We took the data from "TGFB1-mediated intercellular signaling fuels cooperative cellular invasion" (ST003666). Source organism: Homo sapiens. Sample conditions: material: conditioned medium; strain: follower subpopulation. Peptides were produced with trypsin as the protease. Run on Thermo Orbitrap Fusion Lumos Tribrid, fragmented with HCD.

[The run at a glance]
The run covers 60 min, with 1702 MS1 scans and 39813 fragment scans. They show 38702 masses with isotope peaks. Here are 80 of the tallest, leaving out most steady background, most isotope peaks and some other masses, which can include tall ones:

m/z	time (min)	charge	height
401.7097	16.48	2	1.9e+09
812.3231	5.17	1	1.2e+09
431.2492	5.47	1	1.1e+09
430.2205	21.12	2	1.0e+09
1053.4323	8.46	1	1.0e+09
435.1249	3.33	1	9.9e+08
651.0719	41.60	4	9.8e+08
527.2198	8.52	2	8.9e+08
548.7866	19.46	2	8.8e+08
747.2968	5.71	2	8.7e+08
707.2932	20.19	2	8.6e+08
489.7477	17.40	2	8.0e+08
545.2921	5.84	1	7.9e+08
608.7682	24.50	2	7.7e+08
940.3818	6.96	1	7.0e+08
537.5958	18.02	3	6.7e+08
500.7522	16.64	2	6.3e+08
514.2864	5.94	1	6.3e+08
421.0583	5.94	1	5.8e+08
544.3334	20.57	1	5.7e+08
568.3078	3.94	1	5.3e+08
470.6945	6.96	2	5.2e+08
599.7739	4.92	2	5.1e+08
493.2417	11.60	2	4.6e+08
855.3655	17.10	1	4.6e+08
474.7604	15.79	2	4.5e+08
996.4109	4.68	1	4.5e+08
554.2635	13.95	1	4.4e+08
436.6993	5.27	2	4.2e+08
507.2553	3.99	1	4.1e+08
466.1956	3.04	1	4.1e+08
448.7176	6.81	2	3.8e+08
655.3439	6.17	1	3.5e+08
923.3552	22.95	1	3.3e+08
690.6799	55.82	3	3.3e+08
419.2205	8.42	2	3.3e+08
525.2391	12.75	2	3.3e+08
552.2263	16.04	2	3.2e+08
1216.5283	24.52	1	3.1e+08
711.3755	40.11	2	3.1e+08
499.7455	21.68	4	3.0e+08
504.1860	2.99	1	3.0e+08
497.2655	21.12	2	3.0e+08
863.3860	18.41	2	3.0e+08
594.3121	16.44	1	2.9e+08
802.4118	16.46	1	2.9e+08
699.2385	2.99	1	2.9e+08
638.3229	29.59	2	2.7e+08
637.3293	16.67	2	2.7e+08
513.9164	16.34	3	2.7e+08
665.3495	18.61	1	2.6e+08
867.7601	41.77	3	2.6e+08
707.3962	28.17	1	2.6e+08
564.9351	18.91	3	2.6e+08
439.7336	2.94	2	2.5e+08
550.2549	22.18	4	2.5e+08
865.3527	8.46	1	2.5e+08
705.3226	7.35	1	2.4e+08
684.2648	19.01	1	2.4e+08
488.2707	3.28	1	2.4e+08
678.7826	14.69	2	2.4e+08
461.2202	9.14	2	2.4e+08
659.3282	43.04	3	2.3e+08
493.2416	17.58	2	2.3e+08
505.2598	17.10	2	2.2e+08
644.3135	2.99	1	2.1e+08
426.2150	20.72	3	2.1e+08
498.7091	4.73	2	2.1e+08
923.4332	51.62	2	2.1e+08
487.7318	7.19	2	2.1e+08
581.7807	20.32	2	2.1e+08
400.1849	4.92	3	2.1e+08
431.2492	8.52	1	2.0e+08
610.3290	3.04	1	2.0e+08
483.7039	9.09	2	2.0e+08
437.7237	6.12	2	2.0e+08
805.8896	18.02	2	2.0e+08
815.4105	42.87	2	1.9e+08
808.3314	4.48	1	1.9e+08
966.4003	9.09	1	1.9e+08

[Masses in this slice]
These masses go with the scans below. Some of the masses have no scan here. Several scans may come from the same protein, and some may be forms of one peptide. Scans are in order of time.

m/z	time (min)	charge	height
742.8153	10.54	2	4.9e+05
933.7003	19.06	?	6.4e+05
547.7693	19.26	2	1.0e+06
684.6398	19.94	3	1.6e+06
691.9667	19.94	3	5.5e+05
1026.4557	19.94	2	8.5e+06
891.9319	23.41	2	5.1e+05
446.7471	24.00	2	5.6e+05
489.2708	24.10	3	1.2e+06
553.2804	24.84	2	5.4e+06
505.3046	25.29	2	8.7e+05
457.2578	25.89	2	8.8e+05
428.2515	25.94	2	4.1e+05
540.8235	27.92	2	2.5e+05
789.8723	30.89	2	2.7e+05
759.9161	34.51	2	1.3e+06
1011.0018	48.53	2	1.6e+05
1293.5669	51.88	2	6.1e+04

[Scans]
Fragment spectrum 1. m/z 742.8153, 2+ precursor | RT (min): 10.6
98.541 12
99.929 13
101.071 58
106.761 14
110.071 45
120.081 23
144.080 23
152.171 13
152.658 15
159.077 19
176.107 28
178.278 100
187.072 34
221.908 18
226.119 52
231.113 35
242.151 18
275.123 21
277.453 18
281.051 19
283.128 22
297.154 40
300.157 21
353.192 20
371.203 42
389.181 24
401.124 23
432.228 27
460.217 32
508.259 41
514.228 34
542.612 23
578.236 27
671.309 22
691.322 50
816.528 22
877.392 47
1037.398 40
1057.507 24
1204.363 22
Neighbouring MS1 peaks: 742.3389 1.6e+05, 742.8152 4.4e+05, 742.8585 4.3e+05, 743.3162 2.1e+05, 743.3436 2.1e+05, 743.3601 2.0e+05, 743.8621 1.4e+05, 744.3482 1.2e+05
Annotation: {"y4": 578.236, "y5": 691.322, "y7": 877.392, "y8": 1037.398, "b2-H2O": 231.113, "imm Q": 101.071, "imm F": 120.081}
Call: FTAQC[Carbamidomethyl]GEINC[Carbamidomethyl]ER - 85% or something unlisted - 15%
From: Cysteine-rich motor neuron 1 protein (CRIM1, Q9NZV1)

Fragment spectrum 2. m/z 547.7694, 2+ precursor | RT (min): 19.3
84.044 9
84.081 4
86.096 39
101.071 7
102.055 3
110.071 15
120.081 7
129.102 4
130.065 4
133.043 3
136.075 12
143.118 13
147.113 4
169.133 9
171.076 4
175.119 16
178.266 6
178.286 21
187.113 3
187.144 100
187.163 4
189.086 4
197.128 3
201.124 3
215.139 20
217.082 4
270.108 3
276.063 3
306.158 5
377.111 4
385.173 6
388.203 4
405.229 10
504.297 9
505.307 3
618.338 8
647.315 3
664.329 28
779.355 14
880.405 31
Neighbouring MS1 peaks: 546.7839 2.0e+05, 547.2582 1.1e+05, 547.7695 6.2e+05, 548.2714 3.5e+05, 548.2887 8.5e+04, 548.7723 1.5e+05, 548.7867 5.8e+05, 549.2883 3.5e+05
Annotation: {"y1": 175.119, "y2": 306.158, "y3": 405.229, "y4": 504.297, "y5": 664.329, "y6": 779.355, "y7": 880.405, "b2": 215.139, "y3-NH3": 388.203, "b2-H2O": 197.128, "a2": 187.144, "TD-CO internal": 189.086, "TD internal": 217.082, "DC[Carbamidomethyl] internal": 276.063, "TDC[Carbamidomethyl] internal": 377.111, "imm L/I": 86.096, "imm C(cam)": 133.043}
Call: TLTDC[Carbamidomethyl]VVMR - 99%
From: Heterogeneous nuclear ribonucleoprotein A1 (HNRNPA1, P09651) (or a close relative)

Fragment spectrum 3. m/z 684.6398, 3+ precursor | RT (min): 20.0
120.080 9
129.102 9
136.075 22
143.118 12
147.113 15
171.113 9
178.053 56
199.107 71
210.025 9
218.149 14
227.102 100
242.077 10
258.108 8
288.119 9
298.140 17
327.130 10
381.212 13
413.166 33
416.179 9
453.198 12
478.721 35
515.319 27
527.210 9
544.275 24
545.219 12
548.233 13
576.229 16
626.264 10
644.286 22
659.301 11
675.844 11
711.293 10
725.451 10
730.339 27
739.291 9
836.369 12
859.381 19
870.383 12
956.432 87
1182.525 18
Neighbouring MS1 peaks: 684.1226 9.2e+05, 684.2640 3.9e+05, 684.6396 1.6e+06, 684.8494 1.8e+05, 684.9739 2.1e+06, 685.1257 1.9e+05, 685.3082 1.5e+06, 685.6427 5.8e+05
Annotation: {"y1": 147.113, "y2": 218.149, "y3": 381.212, "y4": 544.275, "y5": 659.301, "y6": 730.339, "y7": 859.381, "y8": 956.432, "y8++": 478.721, "y10": 1182.525, "b2": 171.113, "b7": 644.286, "b9": 870.383, "y1-H2O": 129.102, "a2": 143.118, "EP-CO internal": 199.107, "EP internal": 227.102, "AGE internal": 258.108, "ESA internal": 288.119, "AEP internal": 298.140, "YY internal": 327.130, "PEAD internal": 413.166, "EPEP internal": 453.198, "PEADY internal": 576.229, "PEADYY internal": 739.291, "imm Y": 136.075}
Call: VAGESAEPEPEPEADYYAK - 99%
From: Transforming growth factor beta-1 proprotein (TGFB1, P01137)

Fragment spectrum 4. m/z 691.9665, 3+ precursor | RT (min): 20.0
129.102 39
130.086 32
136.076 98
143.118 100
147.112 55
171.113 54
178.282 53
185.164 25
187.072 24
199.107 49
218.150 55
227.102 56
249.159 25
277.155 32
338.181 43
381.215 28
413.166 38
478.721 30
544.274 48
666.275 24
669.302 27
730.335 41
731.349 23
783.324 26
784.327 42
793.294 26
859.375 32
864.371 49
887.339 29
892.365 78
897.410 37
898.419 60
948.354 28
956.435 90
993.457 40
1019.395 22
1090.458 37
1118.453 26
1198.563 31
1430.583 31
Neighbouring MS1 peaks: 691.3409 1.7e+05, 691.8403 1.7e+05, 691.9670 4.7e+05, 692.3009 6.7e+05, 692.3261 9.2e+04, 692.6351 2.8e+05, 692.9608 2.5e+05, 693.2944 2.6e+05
Relative to scan 3, this peptide measures about 21.98 Da heavier. Shared peaks include scan 3's y1, y2, y3, y4, y6, y7, y8 and y8++.
Annotation: {"y1": 147.112, "y2": 218.150, "y3": 381.215, "y4": 544.274, "y6": 730.335, "y7": 859.375, "y8": 956.435, "y8++": 478.721, "y12": 1430.583, "b2": 171.113, "b11": 1118.453, "y1-H2O": 129.102, "y1-NH3": 130.086, "a2": 143.118, "a11": 1090.458, "GE internal": 187.072, "EP-CO internal": 199.107, "EP internal": 227.102, "PEAD internal": 413.166, "imm Y": 136.076}
Call: VAGESAEPEPEPEADYYAK, carrying a sodium ion in place of a proton (+21.982 Da) at an undetermined site - 90%
From: Transforming growth factor beta-1 proprotein (TGFB1, P01137)

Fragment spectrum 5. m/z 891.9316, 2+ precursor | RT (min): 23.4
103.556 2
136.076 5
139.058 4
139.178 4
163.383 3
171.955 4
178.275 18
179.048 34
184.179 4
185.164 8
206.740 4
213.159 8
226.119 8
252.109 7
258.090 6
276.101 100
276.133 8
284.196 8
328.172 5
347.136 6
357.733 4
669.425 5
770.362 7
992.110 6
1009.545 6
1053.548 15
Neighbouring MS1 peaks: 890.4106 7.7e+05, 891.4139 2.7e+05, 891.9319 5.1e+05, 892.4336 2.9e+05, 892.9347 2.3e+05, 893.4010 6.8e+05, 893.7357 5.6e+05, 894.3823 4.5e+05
Annotation: {"y1": 179.048, "y2": 276.101, "y3": 347.136, "b2": 213.159, "b3": 284.196, "b9": 1053.548, "y2-H2O": 258.090, "a2": 185.164, "PGA internal": 226.119, "HN internal": 252.109, "imm Y": 136.076}
Call: VLALYNQHNPGASAAPC[Carbamidomethyl] - 90%
From: Transforming growth factor beta-1 proprotein (TGFB1, P01137)

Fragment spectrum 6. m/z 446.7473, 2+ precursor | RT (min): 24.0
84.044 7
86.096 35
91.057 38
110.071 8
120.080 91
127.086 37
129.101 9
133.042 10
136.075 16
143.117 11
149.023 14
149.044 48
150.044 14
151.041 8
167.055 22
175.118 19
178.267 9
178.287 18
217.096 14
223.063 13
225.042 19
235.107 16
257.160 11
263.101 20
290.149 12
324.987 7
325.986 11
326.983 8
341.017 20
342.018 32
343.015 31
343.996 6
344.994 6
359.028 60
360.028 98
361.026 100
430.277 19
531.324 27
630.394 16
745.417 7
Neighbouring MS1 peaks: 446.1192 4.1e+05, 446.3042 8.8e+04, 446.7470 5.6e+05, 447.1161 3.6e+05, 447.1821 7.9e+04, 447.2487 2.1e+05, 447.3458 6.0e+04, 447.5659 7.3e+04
Annotation: {"y1": 175.118, "y4": 430.277, "y5": 531.324, "y6": 630.394, "y7": 745.417, "b2": 263.101, "y2-NH3": 257.160, "a2": 235.107, "imm F": 120.080}
Call: FDVTGVVR - 99%
From: Transforming growth factor beta-1 proprotein (TGFB1, P01137)

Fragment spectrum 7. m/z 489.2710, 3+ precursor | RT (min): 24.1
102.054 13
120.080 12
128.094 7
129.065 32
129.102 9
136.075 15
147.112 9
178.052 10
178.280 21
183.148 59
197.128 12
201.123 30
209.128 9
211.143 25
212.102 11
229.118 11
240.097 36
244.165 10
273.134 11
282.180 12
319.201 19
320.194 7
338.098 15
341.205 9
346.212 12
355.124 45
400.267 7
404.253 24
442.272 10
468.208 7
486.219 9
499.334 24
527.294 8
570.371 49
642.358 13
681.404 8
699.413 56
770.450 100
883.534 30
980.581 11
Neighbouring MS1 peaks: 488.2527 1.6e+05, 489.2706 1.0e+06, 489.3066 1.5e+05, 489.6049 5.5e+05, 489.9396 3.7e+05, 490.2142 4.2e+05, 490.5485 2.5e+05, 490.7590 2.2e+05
Annotation: {"y1": 147.112, "y2": 244.165, "y3": 400.267, "y4": 499.334, "y5": 570.371, "y6": 699.413, "y7": 770.450, "y8": 883.534, "y8++": 442.272, "y9": 980.581, "b4": 486.219, "y1-H2O": 129.102, "y6-H2O": 681.404, "y6-H2O++": 341.205, "b2-H2O": 240.097, "b3-H2O": 355.124, "b4-H2O": 468.208, "a1": 102.054, "LP-CO internal": 183.148, "DL-CO internal": 201.123, "LP internal": 211.143, "DL internal": 229.118, "PLA internal": 282.180}
Call: EQDLPLAEAVRPK - 99%
From: Synapse-associated protein 1 (SYAP1, Q96A49)

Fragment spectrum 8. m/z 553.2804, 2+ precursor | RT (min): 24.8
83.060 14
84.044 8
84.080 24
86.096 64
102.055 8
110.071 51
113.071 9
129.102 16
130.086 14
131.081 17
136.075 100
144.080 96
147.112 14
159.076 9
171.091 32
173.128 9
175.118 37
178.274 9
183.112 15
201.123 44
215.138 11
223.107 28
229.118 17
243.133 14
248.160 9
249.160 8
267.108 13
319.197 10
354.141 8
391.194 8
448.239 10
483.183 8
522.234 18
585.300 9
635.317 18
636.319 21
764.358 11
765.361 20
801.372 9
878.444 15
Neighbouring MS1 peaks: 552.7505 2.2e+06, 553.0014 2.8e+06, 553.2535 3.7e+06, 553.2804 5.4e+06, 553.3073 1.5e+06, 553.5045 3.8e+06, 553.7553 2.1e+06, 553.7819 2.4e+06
Annotation: {"y1": 175.118, "y3": 391.194, "y4": 522.234, "y5": 635.317, "y6": 764.358, "b2": 229.118, "a1": 102.055, "a2": 201.123, "imm E-H2O": 84.044, "imm L/I": 86.096}
Call: EVIEIMTDR - 99%
From: Heterogeneous nuclear ribonucleoprotein A1 (HNRNPA1, P09651) (or a close relative)

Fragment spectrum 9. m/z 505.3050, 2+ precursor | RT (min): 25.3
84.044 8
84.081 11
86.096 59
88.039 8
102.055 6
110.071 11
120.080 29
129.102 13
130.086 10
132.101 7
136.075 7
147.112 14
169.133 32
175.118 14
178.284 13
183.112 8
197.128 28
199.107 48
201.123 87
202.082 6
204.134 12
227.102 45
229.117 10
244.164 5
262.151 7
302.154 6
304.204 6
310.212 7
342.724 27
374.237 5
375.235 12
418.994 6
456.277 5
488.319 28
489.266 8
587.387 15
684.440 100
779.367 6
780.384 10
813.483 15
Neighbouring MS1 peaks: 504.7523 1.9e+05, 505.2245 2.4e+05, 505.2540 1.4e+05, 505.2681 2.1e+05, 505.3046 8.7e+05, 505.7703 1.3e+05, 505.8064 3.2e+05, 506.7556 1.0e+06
Annotation: {"y1": 175.118, "y2": 262.151, "y3": 375.235, "y4": 488.319, "y5": 587.387, "y6": 684.440, "y6++": 342.724, "y7": 813.483, "b2": 197.128, "a2": 169.133, "LS-H2O internal": 183.112, "PE-CO internal": 199.107, "LS internal": 201.123, "PE internal": 227.102, "PVL internal": 310.212, "imm E-H2O": 84.044, "imm L/I": 86.096, "imm E": 102.055}
Call: VPEPVLLSR - 99%
From: Transforming growth factor beta-1 proprotein (TGFB1, P01137)

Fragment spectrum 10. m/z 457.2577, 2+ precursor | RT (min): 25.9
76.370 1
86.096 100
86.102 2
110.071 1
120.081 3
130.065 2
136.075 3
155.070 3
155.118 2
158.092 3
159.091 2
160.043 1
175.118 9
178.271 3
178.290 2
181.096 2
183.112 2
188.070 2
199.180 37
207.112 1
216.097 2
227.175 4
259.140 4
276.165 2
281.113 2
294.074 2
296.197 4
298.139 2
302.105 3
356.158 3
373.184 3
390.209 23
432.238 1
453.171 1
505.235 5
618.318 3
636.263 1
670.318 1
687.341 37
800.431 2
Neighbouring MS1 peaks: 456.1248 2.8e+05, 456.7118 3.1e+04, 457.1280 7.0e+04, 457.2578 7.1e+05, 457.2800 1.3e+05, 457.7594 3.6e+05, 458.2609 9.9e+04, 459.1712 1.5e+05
Annotation: {"y1": 175.118, "y2": 276.165, "y6": 687.341, "y7": 800.431, "b2": 227.175, "y1-NH3": 158.092, "y2-NH3": 259.140, "y3-H2O": 373.184, "y6-NH3": 670.318, "a2": 199.180, "imm L/I": 86.096}
Call: LLPQADTR - 90%
From: Beta-galactosidase-1-like protein (GLB1L, Q6UWU2)

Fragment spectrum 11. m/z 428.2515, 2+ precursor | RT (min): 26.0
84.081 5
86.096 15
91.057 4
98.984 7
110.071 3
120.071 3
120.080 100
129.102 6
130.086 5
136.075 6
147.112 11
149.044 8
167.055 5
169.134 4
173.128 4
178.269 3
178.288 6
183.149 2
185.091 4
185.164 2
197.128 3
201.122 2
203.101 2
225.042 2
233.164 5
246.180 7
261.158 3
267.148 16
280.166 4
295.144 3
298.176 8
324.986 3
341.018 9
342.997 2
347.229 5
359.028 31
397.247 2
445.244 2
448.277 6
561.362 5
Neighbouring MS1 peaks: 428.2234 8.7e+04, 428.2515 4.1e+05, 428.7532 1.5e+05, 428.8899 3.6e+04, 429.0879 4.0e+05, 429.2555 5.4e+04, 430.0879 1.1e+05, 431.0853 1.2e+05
Annotation: {"y1": 147.112, "y2": 246.180, "y3": 347.229, "y4": 448.277, "y5": 561.362, "b2": 295.144, "y1-H2O": 129.102, "y1-NH3": 130.086, "a2": 267.148, "TV-CO internal": 173.128, "TT-H2O internal": 185.091, "TV internal": 201.122, "TT internal": 203.101, "FI-CO internal": 233.164, "FI internal": 261.158, "imm K-NH3": 84.081, "imm L/I": 86.096, "imm F": 120.080}
Call: FFITTVK - 98%
From: Peptidyl-prolyl cis-trans isomerase B (PPIB, P23284)

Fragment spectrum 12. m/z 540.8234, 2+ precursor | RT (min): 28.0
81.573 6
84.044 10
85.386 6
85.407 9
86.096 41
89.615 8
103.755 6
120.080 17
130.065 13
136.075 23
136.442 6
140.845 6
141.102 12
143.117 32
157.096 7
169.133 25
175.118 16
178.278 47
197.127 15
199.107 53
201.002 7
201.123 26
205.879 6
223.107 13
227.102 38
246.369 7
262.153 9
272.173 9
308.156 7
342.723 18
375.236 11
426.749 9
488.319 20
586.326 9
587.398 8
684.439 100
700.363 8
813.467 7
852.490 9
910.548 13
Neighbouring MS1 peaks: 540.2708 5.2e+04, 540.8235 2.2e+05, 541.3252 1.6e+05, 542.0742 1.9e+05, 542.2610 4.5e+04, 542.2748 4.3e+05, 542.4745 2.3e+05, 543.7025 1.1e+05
Compared with scan 9, the neutral mass is about 71.04 Da heavier. The peaks in common include scan 9's y1, y2, y3, y4, y5, y6 and y6++.
Annotation: {"y1": 175.118, "y2": 262.153, "y3": 375.236, "y4": 488.319, "y5": 587.398, "y6": 684.439, "y6++": 342.723, "y8": 910.548, "a2": 143.117, "imm E-H2O": 84.044, "imm L/I": 86.096}
Call: AVPEPVLLSR - 99%
From: Transforming growth factor beta-1 proprotein (TGFB1, P01137)

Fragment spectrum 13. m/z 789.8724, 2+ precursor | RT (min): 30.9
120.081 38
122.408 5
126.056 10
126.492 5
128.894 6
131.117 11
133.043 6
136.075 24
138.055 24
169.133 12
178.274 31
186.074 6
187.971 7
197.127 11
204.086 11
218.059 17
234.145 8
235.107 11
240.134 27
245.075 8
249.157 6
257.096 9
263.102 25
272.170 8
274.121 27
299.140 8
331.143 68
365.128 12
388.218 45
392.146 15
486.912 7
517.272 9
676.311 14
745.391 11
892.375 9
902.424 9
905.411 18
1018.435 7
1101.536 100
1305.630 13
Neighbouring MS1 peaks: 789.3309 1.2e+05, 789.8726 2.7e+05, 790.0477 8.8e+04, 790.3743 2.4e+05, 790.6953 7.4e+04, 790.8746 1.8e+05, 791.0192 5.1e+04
Annotation: {"y2": 272.170, "y5": 517.272, "y7": 745.391, "y8": 905.411, "y10": 1101.536, "y12": 1305.630, "b2": 274.121, "b3": 331.143, "PV-CO internal": 169.133, "PV internal": 197.127, "C[Carbamidomethyl]G internal": 218.059, "C[Carbamidomethyl]GF internal": 365.128, "imm F": 120.081, "imm C(cam)": 133.043}
Call: LC[Carbamidomethyl]GFPVC[Carbamidomethyl]EVGSTPR - 99%
From: Cysteine-rich motor neuron 1 protein (CRIM1, Q9NZV1)

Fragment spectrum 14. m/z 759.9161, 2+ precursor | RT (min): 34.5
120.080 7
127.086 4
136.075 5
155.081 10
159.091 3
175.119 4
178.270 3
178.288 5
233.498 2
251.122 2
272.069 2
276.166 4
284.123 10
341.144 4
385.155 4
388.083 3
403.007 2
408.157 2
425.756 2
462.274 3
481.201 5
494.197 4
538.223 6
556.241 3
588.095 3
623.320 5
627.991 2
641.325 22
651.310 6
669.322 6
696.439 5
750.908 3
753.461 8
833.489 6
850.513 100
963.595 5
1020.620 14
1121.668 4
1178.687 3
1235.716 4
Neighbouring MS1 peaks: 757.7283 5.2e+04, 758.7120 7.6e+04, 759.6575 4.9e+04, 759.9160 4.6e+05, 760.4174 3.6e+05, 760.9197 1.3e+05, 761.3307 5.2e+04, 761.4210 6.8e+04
Annotation: {"y1": 175.119, "y2": 276.166, "y6": 696.439, "y7": 753.461, "y8": 850.513, "y8++": 425.756, "y9": 963.595, "y10": 1020.620, "y11": 1121.668, "y12": 1178.687, "y13": 1235.716, "b2": 155.081, "b3": 284.123, "b4": 341.144, "b7": 556.241, "b8": 669.322, "y8-NH3": 833.489, "b6-H2O": 481.201, "b7-H2O": 538.223, "b8-H2O": 651.310, "a2": 127.086, "a8": 641.325, "precursor-H2O++": 750.908}
Call: PGEGGTGLPGPPLITR - 99%
From: Receptor-type tyrosine-protein phosphatase kappa (PTPRK, Q15262)

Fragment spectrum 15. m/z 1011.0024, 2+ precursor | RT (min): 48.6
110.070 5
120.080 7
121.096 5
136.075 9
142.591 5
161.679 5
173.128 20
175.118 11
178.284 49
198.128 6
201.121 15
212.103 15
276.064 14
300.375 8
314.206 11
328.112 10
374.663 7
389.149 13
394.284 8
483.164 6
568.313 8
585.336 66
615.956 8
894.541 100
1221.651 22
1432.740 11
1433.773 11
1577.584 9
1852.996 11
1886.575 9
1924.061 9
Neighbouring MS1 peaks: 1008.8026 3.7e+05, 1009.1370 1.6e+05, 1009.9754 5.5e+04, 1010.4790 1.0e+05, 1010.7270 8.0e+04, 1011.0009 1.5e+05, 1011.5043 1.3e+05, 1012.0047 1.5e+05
Annotation: {"y1": 175.118, "y5": 585.336, "y8": 894.541, "y11": 1221.651, "y13": 1432.740, "b2": 201.121, "b3": 314.206, "y5-NH3": 568.313, "a2": 173.128, "PN internal": 212.103, "C[Carbamidomethyl]D internal": 276.064, "PDD internal": 328.112, "LC[Carbamidomethyl]D internal": 389.149}
Call: SLLC[Carbamidomethyl]DPNPDDPLVPEIAR - 90%
From: Ubiquitin-conjugating enzyme E2 D2 (UBE2D2, P62837) (or a close relative)

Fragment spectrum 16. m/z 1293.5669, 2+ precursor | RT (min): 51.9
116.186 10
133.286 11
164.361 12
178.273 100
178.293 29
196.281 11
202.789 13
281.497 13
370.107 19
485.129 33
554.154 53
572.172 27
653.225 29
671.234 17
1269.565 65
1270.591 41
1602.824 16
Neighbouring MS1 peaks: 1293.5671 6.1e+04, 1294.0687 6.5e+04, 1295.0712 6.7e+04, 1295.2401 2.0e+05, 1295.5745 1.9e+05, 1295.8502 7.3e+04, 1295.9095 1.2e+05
Annotation: {"y11": 1269.565, "b3": 370.107, "b4": 485.129, "b5": 572.172, "b6": 671.234, "b5-H2O": 554.154, "b6-H2O": 653.225}
Call: C[Pyro-carbamidomethyl]PEDSVLIEGYAPPGEC[Carbamidomethyl]C[Carbamidomethyl]PLPSR - 40% or something unlisted - 60%
From: Cysteine-rich motor neuron 1 protein (CRIM1, Q9NZV1), if the peptide is right

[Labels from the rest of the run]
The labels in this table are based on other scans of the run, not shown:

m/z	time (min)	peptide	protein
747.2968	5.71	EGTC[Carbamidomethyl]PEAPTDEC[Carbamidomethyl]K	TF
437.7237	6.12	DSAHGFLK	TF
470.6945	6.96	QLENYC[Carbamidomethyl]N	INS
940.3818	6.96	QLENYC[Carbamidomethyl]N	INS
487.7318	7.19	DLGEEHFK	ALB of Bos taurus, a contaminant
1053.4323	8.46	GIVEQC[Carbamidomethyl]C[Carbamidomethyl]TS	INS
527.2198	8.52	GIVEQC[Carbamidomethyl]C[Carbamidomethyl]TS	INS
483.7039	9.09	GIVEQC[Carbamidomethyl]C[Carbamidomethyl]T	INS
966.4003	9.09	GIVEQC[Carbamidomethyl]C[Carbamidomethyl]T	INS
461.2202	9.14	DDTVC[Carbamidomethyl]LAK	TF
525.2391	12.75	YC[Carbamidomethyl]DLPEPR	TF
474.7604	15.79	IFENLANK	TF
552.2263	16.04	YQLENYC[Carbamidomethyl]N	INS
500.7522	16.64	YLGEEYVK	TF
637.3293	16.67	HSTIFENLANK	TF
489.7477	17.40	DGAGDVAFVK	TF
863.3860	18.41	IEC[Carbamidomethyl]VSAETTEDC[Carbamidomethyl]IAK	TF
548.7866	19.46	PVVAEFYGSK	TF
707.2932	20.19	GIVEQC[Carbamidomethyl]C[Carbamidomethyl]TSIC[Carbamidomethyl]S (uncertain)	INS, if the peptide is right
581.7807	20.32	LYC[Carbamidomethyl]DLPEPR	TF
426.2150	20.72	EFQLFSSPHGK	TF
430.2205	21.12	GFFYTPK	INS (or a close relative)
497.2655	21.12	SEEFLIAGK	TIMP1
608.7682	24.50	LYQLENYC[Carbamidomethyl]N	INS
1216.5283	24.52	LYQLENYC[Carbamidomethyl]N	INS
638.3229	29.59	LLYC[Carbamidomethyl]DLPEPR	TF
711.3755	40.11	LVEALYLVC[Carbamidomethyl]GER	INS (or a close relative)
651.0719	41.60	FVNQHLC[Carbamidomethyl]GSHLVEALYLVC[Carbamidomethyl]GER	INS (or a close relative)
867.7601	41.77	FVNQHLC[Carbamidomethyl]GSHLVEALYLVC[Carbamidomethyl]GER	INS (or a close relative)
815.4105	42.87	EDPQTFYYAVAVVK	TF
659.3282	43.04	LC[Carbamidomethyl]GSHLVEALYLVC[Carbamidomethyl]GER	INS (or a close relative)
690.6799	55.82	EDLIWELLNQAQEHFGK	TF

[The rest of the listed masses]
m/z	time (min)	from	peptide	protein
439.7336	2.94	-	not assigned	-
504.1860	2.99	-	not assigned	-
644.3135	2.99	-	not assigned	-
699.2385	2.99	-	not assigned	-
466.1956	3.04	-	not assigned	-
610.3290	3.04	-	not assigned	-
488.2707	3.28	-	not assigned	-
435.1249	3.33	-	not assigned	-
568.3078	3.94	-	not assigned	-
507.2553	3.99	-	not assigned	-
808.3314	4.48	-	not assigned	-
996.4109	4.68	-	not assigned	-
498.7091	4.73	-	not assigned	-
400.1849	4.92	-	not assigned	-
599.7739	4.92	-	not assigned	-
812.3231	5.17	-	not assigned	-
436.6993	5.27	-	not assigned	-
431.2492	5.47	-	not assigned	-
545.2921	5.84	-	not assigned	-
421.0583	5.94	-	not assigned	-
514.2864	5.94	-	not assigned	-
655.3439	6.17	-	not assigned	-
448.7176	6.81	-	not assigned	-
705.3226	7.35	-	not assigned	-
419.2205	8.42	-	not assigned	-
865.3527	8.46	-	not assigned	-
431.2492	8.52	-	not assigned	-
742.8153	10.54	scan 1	FTAQC[Carbamidomethyl]GEINC[Carbamidomethyl]ER	CRIM1
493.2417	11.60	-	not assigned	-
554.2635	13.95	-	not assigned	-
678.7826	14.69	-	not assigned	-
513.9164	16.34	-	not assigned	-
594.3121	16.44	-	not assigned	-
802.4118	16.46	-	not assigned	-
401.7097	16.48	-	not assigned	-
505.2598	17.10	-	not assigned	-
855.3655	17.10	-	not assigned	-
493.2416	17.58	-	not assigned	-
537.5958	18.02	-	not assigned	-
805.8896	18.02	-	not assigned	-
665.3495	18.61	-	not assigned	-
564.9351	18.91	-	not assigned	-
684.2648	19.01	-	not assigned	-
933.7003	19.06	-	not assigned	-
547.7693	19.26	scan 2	TLTDC[Carbamidomethyl]VVMR	HNRNPA1 (or a close relative)
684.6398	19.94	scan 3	VAGESAEPEPEPEADYYAK	TGFB1
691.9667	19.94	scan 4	VAGESAEPEPEPEADYYAK + a sodium ion in place of a proton (+21.982 Da) (site open)	TGFB1
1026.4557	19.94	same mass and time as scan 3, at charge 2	VAGESAEPEPEPEADYYAK	TGFB1
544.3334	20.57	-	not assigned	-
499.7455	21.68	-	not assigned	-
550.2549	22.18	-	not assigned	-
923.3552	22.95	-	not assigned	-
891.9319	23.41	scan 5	VLALYNQHNPGASAAPC[Carbamidomethyl]	TGFB1
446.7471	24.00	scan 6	FDVTGVVR	TGFB1
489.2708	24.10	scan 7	EQDLPLAEAVRPK	SYAP1
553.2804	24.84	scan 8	EVIEIMTDR	HNRNPA1 (or a close relative)
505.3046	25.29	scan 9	VPEPVLLSR	TGFB1
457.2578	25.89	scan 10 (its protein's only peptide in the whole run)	LLPQADTR	GLB1L (rests on one peptide)
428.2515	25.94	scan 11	FFITTVK	PPIB
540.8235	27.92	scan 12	AVPEPVLLSR	TGFB1
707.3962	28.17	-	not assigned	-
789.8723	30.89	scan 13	LC[Carbamidomethyl]GFPVC[Carbamidomethyl]EVGSTPR	CRIM1
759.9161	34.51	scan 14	PGEGGTGLPGPPLITR	PTPRK
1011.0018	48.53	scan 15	SLLC[Carbamidomethyl]DPNPDDPLVPEIAR	UBE2D2 (or a close relative)
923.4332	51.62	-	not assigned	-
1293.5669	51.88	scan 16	C[Pyro-carbamidomethyl]PEDSVLIEGYAPPGEC[Carbamidomethyl]C[Carbamidomethyl]PLPSR (only a guess)	CRIM1, if the peptide is right

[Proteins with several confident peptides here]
- Scans 1 and 13: 2 peptides of Cysteine-rich motor neuron 1 protein (CRIM1, Q9NZV1). These scans cover residues 297-310 and 367-378 of its 1036 residues. Scan 16 may belong here too.
- Scans 2 and 8: 2 peptides of Heterogeneous nuclear ribonucleoprotein A1 (HNRNPA1, P09651). These scans cover residues 39-47 and 132-140 of its 372 residues. Each could also come from a close relative.
- Scans 3, 4, 5, 6, 9 and 12: 5 peptides of Transforming growth factor beta-1 proprotein (TGFB1, P01137). These scans cover residues 88-106, 143-152, 198-205 and 339-355 of its 390 residues.